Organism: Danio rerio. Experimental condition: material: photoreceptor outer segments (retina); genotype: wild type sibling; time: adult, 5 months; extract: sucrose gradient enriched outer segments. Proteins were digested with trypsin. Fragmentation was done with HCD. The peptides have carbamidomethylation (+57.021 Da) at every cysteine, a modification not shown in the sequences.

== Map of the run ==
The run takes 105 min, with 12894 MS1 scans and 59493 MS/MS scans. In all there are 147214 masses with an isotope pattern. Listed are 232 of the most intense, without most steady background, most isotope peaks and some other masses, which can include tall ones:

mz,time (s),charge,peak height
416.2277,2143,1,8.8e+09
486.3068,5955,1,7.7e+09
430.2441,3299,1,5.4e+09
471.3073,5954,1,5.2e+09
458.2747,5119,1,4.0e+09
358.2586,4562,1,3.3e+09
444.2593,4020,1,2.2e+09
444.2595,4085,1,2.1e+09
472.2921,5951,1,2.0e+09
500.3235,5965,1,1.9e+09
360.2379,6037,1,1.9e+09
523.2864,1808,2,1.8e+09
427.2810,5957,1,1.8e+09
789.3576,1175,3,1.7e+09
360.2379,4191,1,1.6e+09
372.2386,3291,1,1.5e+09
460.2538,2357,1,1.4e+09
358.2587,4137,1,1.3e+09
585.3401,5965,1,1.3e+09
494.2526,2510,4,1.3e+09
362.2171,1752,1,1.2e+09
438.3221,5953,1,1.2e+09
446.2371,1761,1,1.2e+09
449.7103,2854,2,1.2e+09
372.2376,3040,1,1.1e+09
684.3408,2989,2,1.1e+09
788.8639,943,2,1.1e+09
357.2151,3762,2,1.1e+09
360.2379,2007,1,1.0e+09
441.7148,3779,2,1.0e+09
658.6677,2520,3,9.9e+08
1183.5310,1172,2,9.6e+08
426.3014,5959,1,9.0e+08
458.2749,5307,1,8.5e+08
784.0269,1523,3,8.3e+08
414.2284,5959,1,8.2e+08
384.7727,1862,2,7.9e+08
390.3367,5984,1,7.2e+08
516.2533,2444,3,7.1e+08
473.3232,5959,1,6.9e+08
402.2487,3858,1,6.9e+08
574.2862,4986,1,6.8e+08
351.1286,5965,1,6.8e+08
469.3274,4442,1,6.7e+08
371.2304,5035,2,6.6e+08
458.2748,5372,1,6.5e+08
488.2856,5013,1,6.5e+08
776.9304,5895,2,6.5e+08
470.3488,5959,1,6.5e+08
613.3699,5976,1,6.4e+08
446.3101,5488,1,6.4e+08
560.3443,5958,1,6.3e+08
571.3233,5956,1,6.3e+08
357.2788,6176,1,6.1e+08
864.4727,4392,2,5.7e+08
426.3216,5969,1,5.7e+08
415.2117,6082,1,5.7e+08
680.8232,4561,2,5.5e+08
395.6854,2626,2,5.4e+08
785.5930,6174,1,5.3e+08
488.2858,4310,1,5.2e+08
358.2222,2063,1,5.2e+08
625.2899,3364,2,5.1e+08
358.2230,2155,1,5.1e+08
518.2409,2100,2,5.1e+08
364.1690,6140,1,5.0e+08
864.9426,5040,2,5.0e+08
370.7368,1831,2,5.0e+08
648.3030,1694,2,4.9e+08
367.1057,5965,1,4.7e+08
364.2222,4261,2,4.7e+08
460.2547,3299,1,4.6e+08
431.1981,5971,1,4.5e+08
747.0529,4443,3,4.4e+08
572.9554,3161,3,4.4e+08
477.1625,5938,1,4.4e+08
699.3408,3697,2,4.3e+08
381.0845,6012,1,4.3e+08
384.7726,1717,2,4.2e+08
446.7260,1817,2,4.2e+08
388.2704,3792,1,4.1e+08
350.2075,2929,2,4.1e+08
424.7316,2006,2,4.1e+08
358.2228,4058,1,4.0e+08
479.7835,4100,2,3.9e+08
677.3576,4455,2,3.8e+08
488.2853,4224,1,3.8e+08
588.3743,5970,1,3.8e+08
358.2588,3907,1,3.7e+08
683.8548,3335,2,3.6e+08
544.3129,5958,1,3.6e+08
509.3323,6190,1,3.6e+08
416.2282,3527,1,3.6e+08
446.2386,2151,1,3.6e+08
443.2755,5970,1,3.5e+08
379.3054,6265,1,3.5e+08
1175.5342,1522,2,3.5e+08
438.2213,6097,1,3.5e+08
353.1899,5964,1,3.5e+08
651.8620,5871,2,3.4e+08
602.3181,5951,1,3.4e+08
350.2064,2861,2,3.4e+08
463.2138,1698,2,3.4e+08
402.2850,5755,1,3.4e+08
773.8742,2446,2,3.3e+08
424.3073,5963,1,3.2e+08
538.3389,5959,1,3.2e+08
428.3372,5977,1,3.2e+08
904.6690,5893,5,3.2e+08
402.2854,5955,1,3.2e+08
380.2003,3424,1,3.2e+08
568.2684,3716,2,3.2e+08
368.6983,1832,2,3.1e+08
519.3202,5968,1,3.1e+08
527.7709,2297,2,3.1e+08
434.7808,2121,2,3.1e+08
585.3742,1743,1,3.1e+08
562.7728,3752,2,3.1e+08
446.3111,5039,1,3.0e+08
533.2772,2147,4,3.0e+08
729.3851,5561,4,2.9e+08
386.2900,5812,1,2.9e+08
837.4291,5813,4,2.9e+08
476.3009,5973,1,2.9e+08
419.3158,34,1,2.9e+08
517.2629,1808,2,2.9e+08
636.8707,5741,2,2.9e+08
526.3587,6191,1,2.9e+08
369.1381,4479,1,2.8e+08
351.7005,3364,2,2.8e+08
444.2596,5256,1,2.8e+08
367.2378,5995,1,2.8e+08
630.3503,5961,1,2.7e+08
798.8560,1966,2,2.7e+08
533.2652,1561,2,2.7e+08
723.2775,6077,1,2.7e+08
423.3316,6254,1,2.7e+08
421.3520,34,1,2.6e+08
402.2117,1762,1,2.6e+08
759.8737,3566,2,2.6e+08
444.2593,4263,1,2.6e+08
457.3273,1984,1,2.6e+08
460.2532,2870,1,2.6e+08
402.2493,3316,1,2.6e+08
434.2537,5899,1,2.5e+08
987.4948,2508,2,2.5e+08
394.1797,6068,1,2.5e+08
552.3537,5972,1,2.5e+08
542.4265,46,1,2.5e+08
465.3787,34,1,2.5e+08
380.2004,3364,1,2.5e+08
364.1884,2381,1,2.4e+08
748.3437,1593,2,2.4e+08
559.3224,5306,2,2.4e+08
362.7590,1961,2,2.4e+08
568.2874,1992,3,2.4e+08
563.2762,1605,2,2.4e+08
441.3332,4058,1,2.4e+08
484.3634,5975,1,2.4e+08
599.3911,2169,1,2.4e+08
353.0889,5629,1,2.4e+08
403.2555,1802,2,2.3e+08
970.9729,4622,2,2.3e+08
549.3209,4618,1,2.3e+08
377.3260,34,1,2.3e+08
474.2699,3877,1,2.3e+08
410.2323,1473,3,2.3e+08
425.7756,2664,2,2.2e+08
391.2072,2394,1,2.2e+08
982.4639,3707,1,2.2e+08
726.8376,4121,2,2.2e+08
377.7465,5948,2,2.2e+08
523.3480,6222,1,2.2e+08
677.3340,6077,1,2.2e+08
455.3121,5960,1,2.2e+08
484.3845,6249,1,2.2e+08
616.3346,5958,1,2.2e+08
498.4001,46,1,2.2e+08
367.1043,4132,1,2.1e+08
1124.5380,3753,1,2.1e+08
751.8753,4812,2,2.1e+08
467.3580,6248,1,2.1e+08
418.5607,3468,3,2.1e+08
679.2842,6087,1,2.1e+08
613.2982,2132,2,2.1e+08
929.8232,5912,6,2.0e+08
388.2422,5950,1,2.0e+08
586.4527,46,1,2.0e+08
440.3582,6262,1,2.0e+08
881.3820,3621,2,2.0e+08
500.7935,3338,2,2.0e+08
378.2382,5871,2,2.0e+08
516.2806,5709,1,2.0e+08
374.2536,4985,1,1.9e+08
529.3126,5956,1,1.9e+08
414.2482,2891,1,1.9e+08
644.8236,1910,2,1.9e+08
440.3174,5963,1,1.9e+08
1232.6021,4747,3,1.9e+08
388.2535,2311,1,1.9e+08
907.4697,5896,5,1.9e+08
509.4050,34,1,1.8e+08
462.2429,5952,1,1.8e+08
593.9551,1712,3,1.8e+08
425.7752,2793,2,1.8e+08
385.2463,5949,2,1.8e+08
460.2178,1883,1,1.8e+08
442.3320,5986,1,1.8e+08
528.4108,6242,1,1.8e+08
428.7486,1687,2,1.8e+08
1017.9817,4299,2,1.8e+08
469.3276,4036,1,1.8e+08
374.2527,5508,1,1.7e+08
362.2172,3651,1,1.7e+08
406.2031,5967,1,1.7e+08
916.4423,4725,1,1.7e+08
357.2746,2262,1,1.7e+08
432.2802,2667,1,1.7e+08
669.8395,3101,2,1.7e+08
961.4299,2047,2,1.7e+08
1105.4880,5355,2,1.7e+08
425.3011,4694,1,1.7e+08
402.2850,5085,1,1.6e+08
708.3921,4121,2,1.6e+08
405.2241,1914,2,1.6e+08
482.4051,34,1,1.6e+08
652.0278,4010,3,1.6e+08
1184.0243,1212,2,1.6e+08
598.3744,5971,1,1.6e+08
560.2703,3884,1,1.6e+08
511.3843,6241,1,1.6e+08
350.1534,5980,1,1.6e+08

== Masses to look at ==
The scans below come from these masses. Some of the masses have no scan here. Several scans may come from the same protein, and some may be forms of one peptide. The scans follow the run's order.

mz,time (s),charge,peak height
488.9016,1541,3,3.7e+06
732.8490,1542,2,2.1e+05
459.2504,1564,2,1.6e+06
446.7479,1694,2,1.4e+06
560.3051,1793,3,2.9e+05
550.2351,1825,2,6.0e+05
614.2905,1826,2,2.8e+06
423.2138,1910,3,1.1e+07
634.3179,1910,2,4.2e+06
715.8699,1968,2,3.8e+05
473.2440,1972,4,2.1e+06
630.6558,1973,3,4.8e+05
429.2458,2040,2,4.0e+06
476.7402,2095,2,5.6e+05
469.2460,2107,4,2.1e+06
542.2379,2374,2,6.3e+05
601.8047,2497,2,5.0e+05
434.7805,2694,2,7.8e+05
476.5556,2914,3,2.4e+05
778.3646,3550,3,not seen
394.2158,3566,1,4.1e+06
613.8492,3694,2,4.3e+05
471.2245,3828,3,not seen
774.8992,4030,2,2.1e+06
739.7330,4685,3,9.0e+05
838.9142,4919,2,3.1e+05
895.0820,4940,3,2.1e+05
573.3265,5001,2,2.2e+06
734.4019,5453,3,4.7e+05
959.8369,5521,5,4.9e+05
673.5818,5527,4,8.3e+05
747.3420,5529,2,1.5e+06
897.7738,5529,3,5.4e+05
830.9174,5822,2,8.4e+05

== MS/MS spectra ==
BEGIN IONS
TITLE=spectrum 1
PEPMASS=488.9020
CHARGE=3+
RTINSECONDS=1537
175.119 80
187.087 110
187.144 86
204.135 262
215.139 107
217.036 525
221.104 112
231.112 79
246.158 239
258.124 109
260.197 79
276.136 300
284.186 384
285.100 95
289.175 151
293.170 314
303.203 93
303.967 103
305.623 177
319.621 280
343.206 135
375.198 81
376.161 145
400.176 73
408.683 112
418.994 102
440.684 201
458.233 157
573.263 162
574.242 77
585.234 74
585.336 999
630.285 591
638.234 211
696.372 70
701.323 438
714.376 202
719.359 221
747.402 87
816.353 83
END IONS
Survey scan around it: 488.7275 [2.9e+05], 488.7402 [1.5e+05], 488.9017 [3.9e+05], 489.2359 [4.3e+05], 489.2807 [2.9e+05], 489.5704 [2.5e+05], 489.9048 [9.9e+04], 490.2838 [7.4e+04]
Candidate: M[+15.9949]HESHLEPIEAR, almost certain, 99%
Source protein: Amino acid transporter (slc1a2b, A0A8N7UZX7)
Assignments:
| m/z | ion |
|---|---|
| 175.119 | y1 |
| 221.104 | b2-CH4SO |
| 246.158 | y2 |
| 285.100 | b2 |
| 293.170 | y5^2+ |
| 319.621 | b5^2+ |
| 375.198 | y3 |
| 376.161 | b6^2+ |
| 440.684 | b7^2+ |
| 585.336 | y5 |
| 638.234 | b5 |
| 696.372 | y6-H2O |
| 714.376 | y6 |

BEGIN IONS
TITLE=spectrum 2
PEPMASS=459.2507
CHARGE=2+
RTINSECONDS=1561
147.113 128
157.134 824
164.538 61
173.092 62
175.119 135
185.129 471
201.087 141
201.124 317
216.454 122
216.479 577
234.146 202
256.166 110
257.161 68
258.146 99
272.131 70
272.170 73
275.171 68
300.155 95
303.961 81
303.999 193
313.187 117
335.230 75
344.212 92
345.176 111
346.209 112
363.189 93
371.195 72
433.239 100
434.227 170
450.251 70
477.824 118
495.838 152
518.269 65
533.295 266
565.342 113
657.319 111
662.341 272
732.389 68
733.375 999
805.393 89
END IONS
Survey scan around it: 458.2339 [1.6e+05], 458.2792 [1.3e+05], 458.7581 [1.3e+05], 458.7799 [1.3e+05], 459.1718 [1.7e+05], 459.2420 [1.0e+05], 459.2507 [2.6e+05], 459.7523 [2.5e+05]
Candidate: ALAEVAESK, almost certain, 99%
Source protein: Apoptosis-inducing factor 1, mitochondrial (aifm1, A0A8M2BCB6)
Assignments:
| m/z | ion |
|---|---|
| 147.113 | y1 |
| 157.134 | a2 |
| 173.092 | AE-CO internal |
| 185.129 | b2 |
| 201.087 | AE internal |
| 234.146 | y2 |
| 256.166 | b3 |
| 258.146 | y5-H2O^2+ |
| 300.155 | AEV internal |
| 345.176 | y3-H2O |
| 363.189 | y3 |
| 371.195 | AEVA internal |
| 434.227 | y4 |
| 450.251 | precursor-H2O^2+ |
| 533.295 | y5 |
| 662.341 | y6 |
| 733.375 | y7 |

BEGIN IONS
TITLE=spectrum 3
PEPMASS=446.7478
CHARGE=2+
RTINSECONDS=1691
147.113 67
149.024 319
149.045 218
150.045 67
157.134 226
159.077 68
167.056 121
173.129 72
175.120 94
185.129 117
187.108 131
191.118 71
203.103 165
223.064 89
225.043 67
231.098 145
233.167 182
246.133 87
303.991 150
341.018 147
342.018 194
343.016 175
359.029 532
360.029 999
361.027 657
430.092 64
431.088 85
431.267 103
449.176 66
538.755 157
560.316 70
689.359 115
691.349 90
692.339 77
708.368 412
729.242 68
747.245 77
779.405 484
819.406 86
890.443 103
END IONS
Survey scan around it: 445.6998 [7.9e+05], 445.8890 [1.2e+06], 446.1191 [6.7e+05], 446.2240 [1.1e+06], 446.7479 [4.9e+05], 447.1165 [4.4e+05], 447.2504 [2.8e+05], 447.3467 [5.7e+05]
Candidate: IANYNGIK, highly likely, 95%
Source protein: Actinin, alpha 4 (actn4, A0A8M9QH30)
Assignments:
| m/z | ion |
|---|---|
| 147.113 | y1 |
| 157.134 | a2 |
| 185.129 | b2 |
| 449.176 | NYNG internal |
| 708.368 | y6 |
| 779.405 | y7 |

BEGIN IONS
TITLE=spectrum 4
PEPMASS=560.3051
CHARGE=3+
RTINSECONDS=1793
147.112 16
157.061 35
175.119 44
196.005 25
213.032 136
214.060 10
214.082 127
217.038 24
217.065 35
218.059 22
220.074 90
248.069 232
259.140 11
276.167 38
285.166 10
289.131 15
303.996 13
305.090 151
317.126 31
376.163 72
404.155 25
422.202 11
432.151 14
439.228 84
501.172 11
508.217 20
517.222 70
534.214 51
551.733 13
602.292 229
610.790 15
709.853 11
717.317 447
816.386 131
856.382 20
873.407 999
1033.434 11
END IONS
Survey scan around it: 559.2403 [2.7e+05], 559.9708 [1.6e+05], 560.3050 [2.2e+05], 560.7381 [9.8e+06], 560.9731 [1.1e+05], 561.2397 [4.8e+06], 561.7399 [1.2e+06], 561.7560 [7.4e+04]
Candidate: RQPGSSQDQVHVVLK selected as M+1, more likely than not, 65%
Source protein: NSFL1 cofactor p47 (nsfl1c, Q5U3U1), if the peptide is right
Assignments:
| m/z | ion |
|---|---|
| 147.112 | y1 |
| 285.166 | b2 |
| 610.790 | b11^2+ |
| 709.853 | b13^2+ |
| 856.382 | b8 |

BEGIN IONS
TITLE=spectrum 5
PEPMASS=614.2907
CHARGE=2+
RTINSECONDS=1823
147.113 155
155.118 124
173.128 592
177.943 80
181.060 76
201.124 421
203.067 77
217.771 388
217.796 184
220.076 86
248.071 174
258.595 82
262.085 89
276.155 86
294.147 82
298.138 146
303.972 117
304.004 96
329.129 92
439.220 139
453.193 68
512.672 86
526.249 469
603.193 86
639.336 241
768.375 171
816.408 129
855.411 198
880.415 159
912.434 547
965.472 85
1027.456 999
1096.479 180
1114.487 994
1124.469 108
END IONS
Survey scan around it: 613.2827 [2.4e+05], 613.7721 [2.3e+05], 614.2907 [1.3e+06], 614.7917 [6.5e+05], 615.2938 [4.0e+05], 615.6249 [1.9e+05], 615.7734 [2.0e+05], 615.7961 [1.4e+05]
Candidate: LSDGSEISYEK, almost certain, 99%
Source protein: Apoptosis-inducing factor 1, mitochondrial (aifm1, A0A8M2BCB6)
Assignments:
| m/z | ion |
|---|---|
| 147.113 | y1 |
| 173.128 | a2 |
| 201.124 | b2 |
| 203.067 | SD internal |
| 276.155 | y2 |
| 298.138 | b3-H2O |
| 439.220 | y3 |
| 526.249 | y4 |
| 639.336 | y5 |
| 768.375 | y6 |
| 855.411 | y7 |
| 912.434 | y8 |
| 1027.456 | y9 |
| 1096.479 | y10-H2O |
| 1114.487 | y10 |

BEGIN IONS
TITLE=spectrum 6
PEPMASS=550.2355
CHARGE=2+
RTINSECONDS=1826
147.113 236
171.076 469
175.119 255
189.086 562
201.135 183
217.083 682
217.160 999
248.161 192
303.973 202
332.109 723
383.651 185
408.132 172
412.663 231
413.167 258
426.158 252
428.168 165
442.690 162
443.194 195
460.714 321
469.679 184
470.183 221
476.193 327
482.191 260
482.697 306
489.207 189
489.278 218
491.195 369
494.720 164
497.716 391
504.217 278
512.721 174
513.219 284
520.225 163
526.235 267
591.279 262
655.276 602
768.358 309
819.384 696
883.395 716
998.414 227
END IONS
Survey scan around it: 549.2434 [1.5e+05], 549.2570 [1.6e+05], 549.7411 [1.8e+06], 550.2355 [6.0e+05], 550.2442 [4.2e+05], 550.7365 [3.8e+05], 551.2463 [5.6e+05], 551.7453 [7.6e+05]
Candidate: TDDIEMM[+15.9949]TK, more likely than not, 65%; else TDDIEM[+15.9949]MTK, less likely, 35%
The site of the modification is ambiguous.
Source protein: Amino acid transporter (slc1a2b, A0A8N7UZX7)
Assignments, assuming the first:
| m/z | ion |
|---|---|
| 147.113 | y1 |
| 189.086 | a2 |
| 217.083 | b2 |
| 248.161 | y2 |
| 332.109 | b3 |
| 491.195 | y8-NH3^2+ |
| 526.235 | y4 |
| 591.279 | y5-CH4SO |
| 655.276 | y5 |
| 768.358 | y6 |
| 883.395 | y7 |
| 998.414 | y8 |

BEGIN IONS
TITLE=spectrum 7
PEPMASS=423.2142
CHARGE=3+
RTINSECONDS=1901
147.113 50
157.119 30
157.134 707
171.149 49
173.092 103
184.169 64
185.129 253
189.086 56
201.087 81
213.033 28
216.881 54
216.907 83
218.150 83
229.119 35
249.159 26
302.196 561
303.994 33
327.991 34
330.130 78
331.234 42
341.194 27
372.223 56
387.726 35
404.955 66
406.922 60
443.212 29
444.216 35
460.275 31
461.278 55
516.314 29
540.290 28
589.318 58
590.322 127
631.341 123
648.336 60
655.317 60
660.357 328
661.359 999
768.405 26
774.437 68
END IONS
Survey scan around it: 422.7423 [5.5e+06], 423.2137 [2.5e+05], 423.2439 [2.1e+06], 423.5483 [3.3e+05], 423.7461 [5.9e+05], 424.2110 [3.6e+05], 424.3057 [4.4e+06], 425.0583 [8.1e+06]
Candidate: AELDALDAQHGK, highly likely, 90%
Source protein: Amino acid transporter (slc1a2b, A0A8N7UZX7)
Assignments:
| m/z | ion |
|---|---|
| 147.113 | y1 |
| 173.092 | a2 |
| 201.087 | b2 |
| 341.194 | y3 |
| 540.290 | y5 |
| 655.317 | y6 |
| 768.405 | y7 |

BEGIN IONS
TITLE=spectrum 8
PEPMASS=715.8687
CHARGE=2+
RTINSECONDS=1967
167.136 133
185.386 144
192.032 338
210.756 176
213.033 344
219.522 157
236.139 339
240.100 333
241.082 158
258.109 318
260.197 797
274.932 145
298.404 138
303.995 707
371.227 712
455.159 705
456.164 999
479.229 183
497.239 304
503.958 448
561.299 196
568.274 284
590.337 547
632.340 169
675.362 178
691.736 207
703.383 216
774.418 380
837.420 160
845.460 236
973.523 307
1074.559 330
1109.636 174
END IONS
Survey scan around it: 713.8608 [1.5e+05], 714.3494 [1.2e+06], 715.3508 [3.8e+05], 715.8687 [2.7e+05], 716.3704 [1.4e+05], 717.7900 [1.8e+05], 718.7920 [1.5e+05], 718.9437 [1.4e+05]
Candidate: EQVTGAAAAAAM[+15.9949]PVK, almost certain, 99%
Source protein: Protein CDV3 homolog (cdv3, Q7T370)
Assignments:
| m/z | ion |
|---|---|
| 240.100 | b2-H2O |
| 241.082 | b2-NH3 |
| 258.109 | b2 |
| 497.239 | b5-H2O |
| 561.299 | y5 |
| 568.274 | b6-H2O |
| 632.340 | y6 |
| 703.383 | y7 |
| 774.418 | y8 |
| 845.460 | y9 |
| 973.523 | y11 |
| 1074.559 | y12 |
| 1109.636 | y13-CH4SO |

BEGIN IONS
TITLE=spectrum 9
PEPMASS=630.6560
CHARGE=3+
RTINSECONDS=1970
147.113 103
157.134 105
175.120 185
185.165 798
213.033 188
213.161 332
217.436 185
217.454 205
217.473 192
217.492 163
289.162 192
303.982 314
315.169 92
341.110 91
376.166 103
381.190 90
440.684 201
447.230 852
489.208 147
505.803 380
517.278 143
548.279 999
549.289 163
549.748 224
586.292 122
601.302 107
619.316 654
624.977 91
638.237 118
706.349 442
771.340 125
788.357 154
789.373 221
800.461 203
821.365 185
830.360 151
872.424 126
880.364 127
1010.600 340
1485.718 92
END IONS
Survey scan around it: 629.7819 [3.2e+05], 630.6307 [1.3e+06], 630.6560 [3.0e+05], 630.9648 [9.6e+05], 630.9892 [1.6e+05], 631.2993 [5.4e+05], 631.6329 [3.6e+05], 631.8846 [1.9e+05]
Compared with scan 1, the neutral mass is about 425.26 Da heavier. Recurring here: that scan's b5, b6^2+ and b7^2+. Moved by the same mass, divided by the ion's charge: that scan's y3 to 800.461 (y7 here), y5 to 1010.600 (y9 here), y5^2+ to 505.803 (y9^2+ here).
Candidate: M[+15.9949]HESHLEPIEARPLSK, highly likely, 90%
Source protein: Amino acid transporter (slc1a2b, A0A8N7UZX7)
Assignments:
| m/z | ion |
|---|---|
| 147.113 | y1 |
| 376.166 | b6^2+ |
| 440.684 | b7^2+ |
| 489.208 | b8^2+ |
| 505.803 | y9^2+ |
| 624.977 | precursor-NH3^3+ |
| 638.237 | b5 |
| 800.461 | y7 |
| 872.424 | b15^2+ |
| 880.364 | b7 |
| 1010.600 | y9 |

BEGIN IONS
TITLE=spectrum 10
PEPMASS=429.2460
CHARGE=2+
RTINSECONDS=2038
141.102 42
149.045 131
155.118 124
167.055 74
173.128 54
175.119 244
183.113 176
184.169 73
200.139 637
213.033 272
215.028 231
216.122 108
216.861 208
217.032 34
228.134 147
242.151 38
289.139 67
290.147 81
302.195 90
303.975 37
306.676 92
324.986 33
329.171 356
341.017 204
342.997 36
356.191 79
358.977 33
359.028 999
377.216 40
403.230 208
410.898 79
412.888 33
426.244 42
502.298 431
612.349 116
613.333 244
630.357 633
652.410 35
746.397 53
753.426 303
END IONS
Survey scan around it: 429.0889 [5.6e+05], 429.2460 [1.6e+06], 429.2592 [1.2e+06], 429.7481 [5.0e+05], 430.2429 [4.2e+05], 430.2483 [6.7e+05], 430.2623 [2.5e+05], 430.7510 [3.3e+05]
Candidate: NLQVIDR, highly likely, 90%
Source protein: Apoptosis-inducing factor 1, mitochondrial (aifm1, A0A8M2BCB6)
Assignments:
| m/z | ion |
|---|---|
| 175.119 | y1 |
| 200.139 | a2 |
| 228.134 | b2 |
| 242.151 | LQ internal |
| 290.147 | y2 |
| 306.676 | y5-H2O^2+ |
| 356.191 | b3 |
| 403.230 | y3 |
| 502.298 | y4 |
| 612.349 | y5-H2O |
| 613.333 | y5-NH3 |
| 630.357 | y5 |

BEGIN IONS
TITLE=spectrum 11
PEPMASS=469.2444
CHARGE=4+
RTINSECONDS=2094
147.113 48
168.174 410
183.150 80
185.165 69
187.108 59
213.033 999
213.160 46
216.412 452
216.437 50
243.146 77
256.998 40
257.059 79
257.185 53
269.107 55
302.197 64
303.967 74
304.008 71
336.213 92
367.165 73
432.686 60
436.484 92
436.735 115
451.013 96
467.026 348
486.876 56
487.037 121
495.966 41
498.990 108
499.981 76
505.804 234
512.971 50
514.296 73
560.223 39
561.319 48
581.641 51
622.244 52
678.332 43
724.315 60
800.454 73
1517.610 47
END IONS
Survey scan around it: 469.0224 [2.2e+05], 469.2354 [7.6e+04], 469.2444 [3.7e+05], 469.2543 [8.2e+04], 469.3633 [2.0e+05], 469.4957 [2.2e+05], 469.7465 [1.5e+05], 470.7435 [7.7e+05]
Relative to scan 9, the neutral mass is about 16.00 Da lighter. The peaks in common include that scan's y1, y7 and y9^2+. Moved by the same mass, divided by the ion's charge: that scan's b5 to 622.244, b7^2+ to 432.686.
Candidate: MHESHLEPIEARPLSK, highly likely, 90%
Source protein: Amino acid transporter (slc1a2b, A0A8N7UZX7)
Assignments:
| m/z | ion |
|---|---|
| 147.113 | y1 |
| 269.107 | b2 |
| 336.213 | y6^2+ |
| 432.686 | b7^2+ |
| 436.484 | y15^4+ |
| 436.735 | y15^4+ M+1 |
| 505.804 | y9^2+ |
| 561.319 | y10-H2O^2+ |
| 581.641 | y15^3+ |
| 622.244 | b5 |
| 800.454 | y7 |

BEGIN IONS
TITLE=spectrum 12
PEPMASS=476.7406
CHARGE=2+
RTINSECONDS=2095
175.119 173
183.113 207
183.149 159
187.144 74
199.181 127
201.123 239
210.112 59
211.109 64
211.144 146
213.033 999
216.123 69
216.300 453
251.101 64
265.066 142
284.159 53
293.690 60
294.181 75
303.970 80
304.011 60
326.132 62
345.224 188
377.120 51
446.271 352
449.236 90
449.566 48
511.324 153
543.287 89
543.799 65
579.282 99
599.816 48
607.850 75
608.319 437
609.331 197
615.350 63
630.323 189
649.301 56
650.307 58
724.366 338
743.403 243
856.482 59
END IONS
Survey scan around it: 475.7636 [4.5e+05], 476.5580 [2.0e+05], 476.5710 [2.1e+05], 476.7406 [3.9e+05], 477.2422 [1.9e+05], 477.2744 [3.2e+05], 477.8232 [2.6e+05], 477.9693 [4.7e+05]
Candidate: EVDYTGLR, almost certain, 99%
Source protein: Protein CDV3 homolog (cdv3, Q7T370)
Assignments:
| m/z | ion |
|---|---|
| 175.119 | y1 |
| 201.123 | a2 |
| 211.109 | b2-H2O |
| 326.132 | b3-H2O |
| 345.224 | y3 |
| 446.271 | y4 |
| 609.331 | y5 |
| 724.366 | y6 |

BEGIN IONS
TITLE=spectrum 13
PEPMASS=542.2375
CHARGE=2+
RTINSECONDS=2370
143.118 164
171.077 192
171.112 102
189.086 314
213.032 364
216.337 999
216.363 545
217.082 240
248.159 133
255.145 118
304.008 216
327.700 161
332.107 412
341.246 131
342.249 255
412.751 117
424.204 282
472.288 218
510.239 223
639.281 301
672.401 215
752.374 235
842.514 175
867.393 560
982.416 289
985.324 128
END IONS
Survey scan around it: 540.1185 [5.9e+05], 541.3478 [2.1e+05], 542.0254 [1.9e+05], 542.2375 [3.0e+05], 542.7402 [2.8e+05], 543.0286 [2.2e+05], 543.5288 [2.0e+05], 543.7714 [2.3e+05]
Candidate: TDDIEMMTK, almost certain, 99%
Source protein: Amino acid transporter (slc1a2b, A0A8N7UZX7)
Assignments:
| m/z | ion |
|---|---|
| 189.086 | a2 |
| 217.082 | b2 |
| 248.159 | y2 |
| 332.107 | b3 |
| 510.239 | y4 |
| 639.281 | y5 |
| 867.393 | y7 |
| 982.416 | y8 |

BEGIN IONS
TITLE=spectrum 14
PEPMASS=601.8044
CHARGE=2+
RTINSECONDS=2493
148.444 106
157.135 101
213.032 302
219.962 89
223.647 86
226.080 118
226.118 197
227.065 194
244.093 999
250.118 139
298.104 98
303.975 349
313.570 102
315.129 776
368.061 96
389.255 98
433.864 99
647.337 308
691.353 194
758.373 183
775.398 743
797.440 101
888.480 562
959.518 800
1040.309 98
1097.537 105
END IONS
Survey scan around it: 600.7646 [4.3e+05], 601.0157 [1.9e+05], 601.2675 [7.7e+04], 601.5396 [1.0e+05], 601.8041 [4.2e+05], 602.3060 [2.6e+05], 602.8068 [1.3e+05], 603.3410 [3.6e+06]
Candidate: DQALQEELTR, almost certain, 99%
Source protein: Actinin, alpha 4 (actn4, A0A8M9QH30)
Assignments:
| m/z | ion |
|---|---|
| 226.080 | b2-H2O |
| 227.065 | b2-NH3 |
| 244.093 | b2 |
| 298.104 | b3-NH3 |
| 315.129 | b3 |
| 389.255 | y3 |
| 647.337 | y5 |
| 758.373 | y6-NH3 |
| 775.398 | y6 |
| 888.480 | y7 |
| 959.518 | y8 |

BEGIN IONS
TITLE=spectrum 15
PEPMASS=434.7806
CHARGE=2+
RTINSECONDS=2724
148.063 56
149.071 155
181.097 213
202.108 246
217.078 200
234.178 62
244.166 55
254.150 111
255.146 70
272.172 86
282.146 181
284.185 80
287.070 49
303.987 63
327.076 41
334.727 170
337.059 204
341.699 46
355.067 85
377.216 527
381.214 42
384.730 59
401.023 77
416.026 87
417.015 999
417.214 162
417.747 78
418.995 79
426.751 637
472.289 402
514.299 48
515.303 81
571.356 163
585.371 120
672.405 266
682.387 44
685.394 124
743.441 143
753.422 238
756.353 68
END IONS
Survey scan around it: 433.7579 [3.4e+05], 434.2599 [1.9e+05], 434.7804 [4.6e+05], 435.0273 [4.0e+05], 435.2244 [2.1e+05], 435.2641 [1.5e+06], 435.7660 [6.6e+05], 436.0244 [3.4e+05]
Candidate: no confident match

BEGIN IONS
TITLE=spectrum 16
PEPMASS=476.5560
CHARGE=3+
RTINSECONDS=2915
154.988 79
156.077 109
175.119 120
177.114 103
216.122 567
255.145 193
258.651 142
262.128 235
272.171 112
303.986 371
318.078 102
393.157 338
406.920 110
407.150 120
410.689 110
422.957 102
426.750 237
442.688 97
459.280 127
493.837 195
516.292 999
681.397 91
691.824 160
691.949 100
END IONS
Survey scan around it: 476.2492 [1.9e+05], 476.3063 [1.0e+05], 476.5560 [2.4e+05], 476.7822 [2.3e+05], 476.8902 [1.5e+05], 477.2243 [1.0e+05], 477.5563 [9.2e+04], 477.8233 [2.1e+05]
Candidate: DEHFM[+15.9949]HVPFPR, highly likely, 90%
Source protein: Arginase (arg2, Q6PH54)
Assignments:
| m/z | ion |
|---|---|
| 175.119 | y1 |
| 255.145 | y2-NH3 |
| 258.651 | y4^2+ |
| 272.171 | y2 |
| 407.150 | b6^2+ |
| 516.292 | y4 |

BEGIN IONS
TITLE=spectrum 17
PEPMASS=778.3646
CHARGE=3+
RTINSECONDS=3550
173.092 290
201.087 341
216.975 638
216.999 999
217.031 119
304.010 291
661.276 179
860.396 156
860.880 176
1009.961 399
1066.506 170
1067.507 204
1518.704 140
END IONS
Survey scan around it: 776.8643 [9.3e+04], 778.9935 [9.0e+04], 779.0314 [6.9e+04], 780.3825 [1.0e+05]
Candidate: AELDALDAQHGKTDDIEMMTK selected as M+1, about even, 60%
Source protein: Amino acid transporter (slc1a2b, A0A8N7UZX7), if the peptide is right
Assignments:
| m/z | ion |
|---|---|
| 173.092 | a2 |
| 201.087 | b2 |
| 860.396 | y15^2+ |
| 1009.961 | y18^2+ |
| 1066.506 | y19^2+ |

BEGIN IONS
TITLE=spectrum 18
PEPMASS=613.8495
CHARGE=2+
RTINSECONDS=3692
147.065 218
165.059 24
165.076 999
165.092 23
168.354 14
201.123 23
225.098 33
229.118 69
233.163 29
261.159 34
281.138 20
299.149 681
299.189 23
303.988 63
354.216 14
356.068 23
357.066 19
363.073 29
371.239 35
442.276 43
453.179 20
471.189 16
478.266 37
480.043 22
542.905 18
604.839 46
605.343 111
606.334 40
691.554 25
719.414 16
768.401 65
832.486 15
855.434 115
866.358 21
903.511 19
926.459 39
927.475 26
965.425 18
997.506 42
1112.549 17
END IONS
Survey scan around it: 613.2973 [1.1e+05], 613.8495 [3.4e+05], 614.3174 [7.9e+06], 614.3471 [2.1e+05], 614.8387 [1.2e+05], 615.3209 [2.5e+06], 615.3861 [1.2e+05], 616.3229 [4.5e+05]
Candidate: HSVAILGAPFSK, more likely than not, 65%
Source protein: Arginase (arg2, Q6PH54), if the peptide is right
Assignments:
| m/z | ion |
|---|---|
| 225.098 | b2 |
| 478.266 | y4 |
| 604.839 | precursor-H2O^2+ |
| 605.343 | precursor-NH3^2+ |
| 606.334 | y6 |
| 719.414 | y7 |
| 832.486 | y8 |

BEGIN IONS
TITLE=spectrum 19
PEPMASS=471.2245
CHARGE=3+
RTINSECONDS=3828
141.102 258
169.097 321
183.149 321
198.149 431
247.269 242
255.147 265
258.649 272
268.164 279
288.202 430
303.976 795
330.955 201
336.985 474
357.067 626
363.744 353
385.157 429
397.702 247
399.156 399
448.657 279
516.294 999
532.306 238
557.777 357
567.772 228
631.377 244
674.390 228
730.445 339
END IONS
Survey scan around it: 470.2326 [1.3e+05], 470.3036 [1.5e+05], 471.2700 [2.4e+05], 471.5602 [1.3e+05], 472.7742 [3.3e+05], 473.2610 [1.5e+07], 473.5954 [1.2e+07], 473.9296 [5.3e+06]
Relative to scan 16, the neutral mass is about 15.99 Da lighter. Shared peaks include that scan's y4 and y4^2+. Shifted by that mass, divided by the ion's charge: that scan's b6^2+ to 399.156.
Candidate: DEHFMHVPFPR, about even, 60%
Source protein: Arginase (arg2, Q6PH54), if the peptide is right
Assignments:
| m/z | ion |
|---|---|
| 255.147 | y2-NH3 |
| 258.649 | y4^2+ |
| 399.156 | b6^2+ |
| 516.294 | y4 |

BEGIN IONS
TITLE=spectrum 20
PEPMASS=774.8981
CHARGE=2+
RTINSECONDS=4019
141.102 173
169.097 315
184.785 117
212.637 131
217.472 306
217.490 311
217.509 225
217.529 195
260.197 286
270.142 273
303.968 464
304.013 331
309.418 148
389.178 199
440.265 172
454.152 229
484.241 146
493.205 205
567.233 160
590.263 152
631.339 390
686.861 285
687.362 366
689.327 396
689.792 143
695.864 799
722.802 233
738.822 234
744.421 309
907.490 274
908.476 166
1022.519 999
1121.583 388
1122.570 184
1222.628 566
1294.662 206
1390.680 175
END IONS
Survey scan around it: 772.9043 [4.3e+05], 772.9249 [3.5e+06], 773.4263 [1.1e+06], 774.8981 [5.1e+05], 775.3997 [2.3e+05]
Candidate: SAPATVDYLANADLK, almost certain, 99%
Source protein: Peroxiredoxin-like 2A (prxl2a, Q6PBP3)
Assignments:
| m/z | ion |
|---|---|
| 141.102 | AP-CO internal |
| 169.097 | AP internal |
| 260.197 | y2 |
| 270.142 | PAT internal |
| 484.241 | PATVD internal |
| 631.339 | y6 |
| 686.861 | y13-H2O^2+ |
| 687.362 | y13-H2O^2+ M+1 |
| 695.864 | y13^2+ |
| 744.421 | y7 |
| 907.490 | y8 |
| 1022.519 | y9 |
| 1121.583 | y10 |
| 1222.628 | y11 |

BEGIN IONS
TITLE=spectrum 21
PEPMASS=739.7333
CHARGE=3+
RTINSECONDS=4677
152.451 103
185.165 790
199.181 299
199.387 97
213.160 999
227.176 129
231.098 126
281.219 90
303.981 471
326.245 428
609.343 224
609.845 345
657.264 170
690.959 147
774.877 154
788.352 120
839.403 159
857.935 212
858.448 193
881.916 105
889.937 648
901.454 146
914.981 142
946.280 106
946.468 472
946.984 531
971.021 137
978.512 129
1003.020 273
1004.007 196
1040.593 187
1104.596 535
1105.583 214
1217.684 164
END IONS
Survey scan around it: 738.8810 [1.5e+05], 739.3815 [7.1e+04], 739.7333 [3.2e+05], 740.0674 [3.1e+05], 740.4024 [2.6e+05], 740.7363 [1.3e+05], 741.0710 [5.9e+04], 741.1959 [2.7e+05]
Candidate: VLIITEESDLPYM[+15.9949]RPPLSK, highly likely, 90%
Source protein: Apoptosis-inducing factor 1, mitochondrial (aifm1, A0A8M2BCB6)
Assignments:
| m/z | ion |
|---|---|
| 185.165 | a2 |
| 199.181 | LI-CO internal |
| 213.160 | b2 |
| 227.176 | LI internal |
| 231.098 | TE internal |
| 326.245 | b3 |
| 609.343 | y10^2+ |
| 774.877 | y13^2+ |
| 839.403 | y14^2+ |
| 857.935 | y15-CH4SO^2+ |
| 889.937 | y15^2+ |
| 946.468 | y16^2+ |
| 971.021 | y17-CH4SO^2+ |
| 1003.020 | y17^2+ |
| 1040.593 | y9-CH4SO |
| 1104.596 | y9 |
| 1217.684 | y10 |

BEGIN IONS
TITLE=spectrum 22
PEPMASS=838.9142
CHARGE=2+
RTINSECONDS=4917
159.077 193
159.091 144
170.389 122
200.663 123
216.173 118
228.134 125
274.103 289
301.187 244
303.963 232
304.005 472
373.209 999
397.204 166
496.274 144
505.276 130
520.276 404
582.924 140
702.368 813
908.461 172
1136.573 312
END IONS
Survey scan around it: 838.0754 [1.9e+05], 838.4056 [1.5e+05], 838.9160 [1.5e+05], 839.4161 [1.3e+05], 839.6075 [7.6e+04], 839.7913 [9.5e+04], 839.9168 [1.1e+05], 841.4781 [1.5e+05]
Candidate: SADPGLEVM[+15.9949]QLFPEK, highly likely, 90%
Source protein: Apoptosis-inducing factor 1, mitochondrial (aifm1, A0A8M2BCB6)
Assignments:
| m/z | ion |
|---|---|
| 159.077 | b2 |
| 274.103 | b3 |
| 373.209 | y3 |
| 496.274 | PGLEV internal |
| 520.276 | y4 |
| 702.368 | y12^2+ |
| 908.461 | y7 |
| 1136.573 | y9 |

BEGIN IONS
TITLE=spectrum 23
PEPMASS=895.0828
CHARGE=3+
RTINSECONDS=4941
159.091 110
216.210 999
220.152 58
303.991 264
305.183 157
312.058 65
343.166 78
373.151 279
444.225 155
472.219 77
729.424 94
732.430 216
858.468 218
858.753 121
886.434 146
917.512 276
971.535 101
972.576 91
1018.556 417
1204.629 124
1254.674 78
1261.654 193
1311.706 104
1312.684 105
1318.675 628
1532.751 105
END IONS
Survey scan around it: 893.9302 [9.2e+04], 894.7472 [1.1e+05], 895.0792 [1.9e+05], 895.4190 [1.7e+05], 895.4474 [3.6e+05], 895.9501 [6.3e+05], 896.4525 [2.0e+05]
Candidate: FVDDHDEAADQQGPDALEVDNLLR selected as M+1, about even, 60%
Source protein: a variant or close relative of Actin-related protein 2/3 complex subunit 5 (arpc5la, Q6P0D3), if the peptide is right
Assignments:
| m/z | ion |
|---|---|
| 729.424 | y6 |
| 858.468 | y7 |
| 971.535 | y8 |
| 1254.674 | y11 |
| 1311.706 | y12 |

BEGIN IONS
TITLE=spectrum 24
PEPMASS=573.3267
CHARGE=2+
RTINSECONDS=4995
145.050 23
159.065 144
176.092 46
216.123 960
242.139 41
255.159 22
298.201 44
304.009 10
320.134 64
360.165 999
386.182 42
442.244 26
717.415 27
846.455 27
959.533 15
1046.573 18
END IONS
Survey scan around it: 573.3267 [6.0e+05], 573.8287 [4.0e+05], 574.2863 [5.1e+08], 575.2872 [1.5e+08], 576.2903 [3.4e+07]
Candidate: VSLESVLEAAK, highly likely, 90%
Source protein: Peroxiredoxin-like 2A (prxl2a, Q6PBP3)
Assignments:
| m/z | ion |
|---|---|
| 717.415 | y7 |
| 846.455 | y8 |
| 959.533 | y9 |
| 1046.573 | y10 |

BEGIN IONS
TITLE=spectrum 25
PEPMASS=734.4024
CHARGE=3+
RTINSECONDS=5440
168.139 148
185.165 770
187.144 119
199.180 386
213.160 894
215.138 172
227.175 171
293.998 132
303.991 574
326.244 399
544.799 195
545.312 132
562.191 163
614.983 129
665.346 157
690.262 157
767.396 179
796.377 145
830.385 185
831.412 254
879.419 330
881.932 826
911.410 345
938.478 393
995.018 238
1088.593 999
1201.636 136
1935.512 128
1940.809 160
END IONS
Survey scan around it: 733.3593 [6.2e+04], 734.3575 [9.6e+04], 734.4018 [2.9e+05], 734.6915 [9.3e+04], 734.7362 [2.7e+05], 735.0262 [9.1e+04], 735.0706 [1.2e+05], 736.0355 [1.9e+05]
Against scan 21, the neutral mass is about 15.99 Da lighter. Shared peaks include that scan's b2 and b3. Moved by the same mass, divided by the ion's charge: scan 21's y9 to 1088.593, y14^2+ to 831.412, y15^2+ to 881.932, y16^2+ to 938.478, y17^2+ to 995.018.
Candidate: VLIITEESDLPYMRPPLSK, highly likely, 90%
Source protein: Apoptosis-inducing factor 1, mitochondrial (aifm1, A0A8M2BCB6)
Assignments:
| m/z | ion |
|---|---|
| 185.165 | a2 |
| 187.144 | IT-CO internal |
| 199.180 | LI-CO internal |
| 213.160 | b2 |
| 215.138 | IT internal |
| 227.175 | LI internal |
| 326.244 | b3 |
| 544.799 | y9^2+ |
| 831.412 | y14^2+ |
| 881.932 | y15^2+ |
| 938.478 | y16^2+ |
| 995.018 | y17^2+ |
| 1088.593 | y9 |

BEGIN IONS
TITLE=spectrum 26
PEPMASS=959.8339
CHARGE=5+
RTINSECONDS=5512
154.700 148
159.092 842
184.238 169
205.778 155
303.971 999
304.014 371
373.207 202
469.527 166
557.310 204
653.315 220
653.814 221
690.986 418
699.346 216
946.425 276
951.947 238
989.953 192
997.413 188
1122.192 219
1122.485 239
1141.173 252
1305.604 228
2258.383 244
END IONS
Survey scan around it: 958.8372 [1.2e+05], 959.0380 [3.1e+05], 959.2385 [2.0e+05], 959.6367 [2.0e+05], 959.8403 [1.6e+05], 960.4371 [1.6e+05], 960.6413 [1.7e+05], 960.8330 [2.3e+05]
Candidate: no confident match

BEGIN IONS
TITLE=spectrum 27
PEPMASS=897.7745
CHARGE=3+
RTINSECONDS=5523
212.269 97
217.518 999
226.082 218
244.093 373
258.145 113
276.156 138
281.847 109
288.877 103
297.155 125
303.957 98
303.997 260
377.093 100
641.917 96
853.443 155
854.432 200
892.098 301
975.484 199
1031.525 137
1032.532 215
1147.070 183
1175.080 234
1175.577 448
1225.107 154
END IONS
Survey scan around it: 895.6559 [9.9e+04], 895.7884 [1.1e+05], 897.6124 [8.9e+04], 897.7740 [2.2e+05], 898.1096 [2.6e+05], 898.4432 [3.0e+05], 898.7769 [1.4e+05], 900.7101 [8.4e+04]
Candidate: ENVGTEIQDFRPHFAGEIFLDEK, about even, 60%
Source protein: Peroxiredoxin-like 2A (prxl2a, Q6PBP3), if the peptide is right
Assignments:
| m/z | ion |
|---|---|
| 226.082 | b2-H2O |
| 244.093 | b2 |
| 258.145 | y2-H2O |
| 276.156 | y2 |
| 853.443 | y14^2+ |
| 892.098 | precursor-NH3^3+ |
| 1031.525 | y17^2+ |
| 1175.080 | y20^2+ |
| 1175.577 | y20^2+ M+1 |

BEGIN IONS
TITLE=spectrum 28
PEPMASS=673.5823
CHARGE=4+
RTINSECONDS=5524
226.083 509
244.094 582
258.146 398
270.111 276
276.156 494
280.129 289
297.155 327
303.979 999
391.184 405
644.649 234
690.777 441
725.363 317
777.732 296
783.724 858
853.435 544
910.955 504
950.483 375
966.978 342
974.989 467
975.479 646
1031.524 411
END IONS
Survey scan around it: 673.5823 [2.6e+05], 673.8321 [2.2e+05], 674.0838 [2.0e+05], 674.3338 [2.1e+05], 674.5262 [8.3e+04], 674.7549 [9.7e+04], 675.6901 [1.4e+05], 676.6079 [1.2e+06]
Candidate: ENVGTEIQDFRPHFAGEIFLDEK, highly likely, 90%
Source protein: Peroxiredoxin-like 2A (prxl2a, Q6PBP3)
Assignments:
| m/z | ion |
|---|---|
| 226.083 | b2-H2O |
| 244.094 | b2 |
| 258.146 | y2-H2O |
| 276.156 | y2 |
| 391.184 | y3 |
| 783.724 | y20^3+ |
| 853.435 | y14^2+ |
| 910.955 | y15^2+ |
| 950.483 | y8 |
| 974.989 | y16^2+ |
| 1031.524 | y17^2+ |

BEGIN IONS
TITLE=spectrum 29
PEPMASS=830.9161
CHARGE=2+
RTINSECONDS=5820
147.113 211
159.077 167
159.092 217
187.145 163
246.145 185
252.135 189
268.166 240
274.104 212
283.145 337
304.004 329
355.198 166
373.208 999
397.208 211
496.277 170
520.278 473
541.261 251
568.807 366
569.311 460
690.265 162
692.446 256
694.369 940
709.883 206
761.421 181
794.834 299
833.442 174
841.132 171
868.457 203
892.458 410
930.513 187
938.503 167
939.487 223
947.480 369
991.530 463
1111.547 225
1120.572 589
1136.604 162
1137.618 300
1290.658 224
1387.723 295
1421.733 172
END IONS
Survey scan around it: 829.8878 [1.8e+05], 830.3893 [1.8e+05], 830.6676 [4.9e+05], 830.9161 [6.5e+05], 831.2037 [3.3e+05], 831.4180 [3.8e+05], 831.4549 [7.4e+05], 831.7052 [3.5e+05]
Against scan 22, this peptide measures about 16.00 Da lighter. Recurring here: that scan's b2, b3, y3 and y4. Moved by the same mass, divided by the ion's charge: scan 22's y7 to 892.458, y9 to 1120.572, y12^2+ to 694.369.
Candidate: SADPGLEVMQLFPEK, almost certain, 99%
Source protein: Apoptosis-inducing factor 1, mitochondrial (aifm1, A0A8M2BCB6)
Assignments:
| m/z | ion |
|---|---|
| 147.113 | y1 |
| 159.077 | b2 |
| 268.166 | PGL internal |
| 274.104 | b3 |
| 355.198 | y3-H2O |
| 373.208 | y3 |
| 397.208 | PGLE internal |
| 496.277 | y8^2+ |
| 520.278 | y4 |
| 541.261 | b6 |
| 694.369 | y12^2+ |
| 761.421 | y6 |
| 892.458 | y7 |
| 991.530 | y8 |
| 1120.572 | y9 |
| 1290.658 | y11 |
| 1387.723 | y12 |

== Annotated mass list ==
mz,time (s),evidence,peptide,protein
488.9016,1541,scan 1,M[+15.9949]HESHLEPIEAR,slc1a2b
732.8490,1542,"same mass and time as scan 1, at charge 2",M[+15.9949]HESHLEPIEAR,slc1a2b
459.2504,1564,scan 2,ALAEVAESK,aifm1
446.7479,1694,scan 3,IANYNGIK,actn4
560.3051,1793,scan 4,RQPGSSQDQVHVVLK selected as M+1 (uncertain),"nsfl1c, if the peptide is right"
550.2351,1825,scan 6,TDDIEMM[+15.9949]TK (site uncertain),slc1a2b
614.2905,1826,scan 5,LSDGSEISYEK,aifm1
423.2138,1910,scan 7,AELDALDAQHGK,slc1a2b
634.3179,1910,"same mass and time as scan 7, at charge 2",AELDALDAQHGK,slc1a2b
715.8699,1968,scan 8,EQVTGAAAAAAM[+15.9949]PVK,cdv3
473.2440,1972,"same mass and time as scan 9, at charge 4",M[+15.9949]HESHLEPIEARPLSK,slc1a2b
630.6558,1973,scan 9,M[+15.9949]HESHLEPIEARPLSK,slc1a2b
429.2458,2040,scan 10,NLQVIDR,aifm1
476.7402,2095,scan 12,EVDYTGLR,cdv3
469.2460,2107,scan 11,MHESHLEPIEARPLSK,slc1a2b
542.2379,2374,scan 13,TDDIEMMTK,slc1a2b
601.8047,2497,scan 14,DQALQEELTR,actn4
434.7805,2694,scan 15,unknown,-
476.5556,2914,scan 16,DEHFM[+15.9949]HVPFPR,arg2
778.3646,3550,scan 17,AELDALDAQHGKTDDIEMMTK selected as M+1 (uncertain),"slc1a2b, if the peptide is right"
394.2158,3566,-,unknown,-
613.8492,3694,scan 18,HSVAILGAPFSK (uncertain),"arg2, if the peptide is right"
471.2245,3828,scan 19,DEHFMHVPFPR (uncertain),"arg2, if the peptide is right"
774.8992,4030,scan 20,SAPATVDYLANADLK,prxl2a
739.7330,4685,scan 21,VLIITEESDLPYM[+15.9949]RPPLSK,aifm1
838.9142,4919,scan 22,SADPGLEVM[+15.9949]QLFPEK,aifm1
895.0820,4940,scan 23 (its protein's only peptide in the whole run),FVDDHDEAADQQGPDALEVDNLLR selected as M+1 (uncertain),"a variant or close relative of arpc5la, if the peptide is right (rests on one peptide)"
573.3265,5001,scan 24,VSLESVLEAAK,prxl2a
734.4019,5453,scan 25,VLIITEESDLPYMRPPLSK,aifm1
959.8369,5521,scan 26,unknown,-
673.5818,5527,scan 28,ENVGTEIQDFRPHFAGEIFLDEK,prxl2a
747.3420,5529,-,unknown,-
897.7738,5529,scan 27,ENVGTEIQDFRPHFAGEIFLDEK (uncertain),"prxl2a, if the peptide is right"
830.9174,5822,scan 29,SADPGLEVMQLFPEK,aifm1

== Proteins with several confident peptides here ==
- Scans 1, 6, 7, 9, 11 and 13: 4 peptides of Amino acid transporter (slc1a2b, A0A8N7UZX7). These scans cover residues 10-25 and 485-505 of its 562 residues. Scan 17 may belong here too.
- Scans 2, 5, 10, 21, 22, 25 and 29: 5 peptides of Apoptosis-inducing factor 1, mitochondrial (aifm1, A0A8M2BCB6). These scans cover residues 105-113, 296-314, 382-392, 403-409 and 460-474 of its 748 residues.
- Scans 3 and 14: 2 peptides of Actinin, alpha 4 (actn4, A0A8M9QH30). These scans cover residues 587-594 and 624-633 of its 923 residues.
- Scans 8 and 12: 2 peptides of Protein CDV3 homolog (cdv3, Q7T370). These scans cover residues 33-47 and 80-87 of its 236 residues.
- Scans 20, 24 and 28: 3 peptides of Peroxiredoxin-like 2A (prxl2a, Q6PBP3). These scans cover residues 30-44, 104-126 and 196-206 of its 212 residues. Scan 27 may belong here too.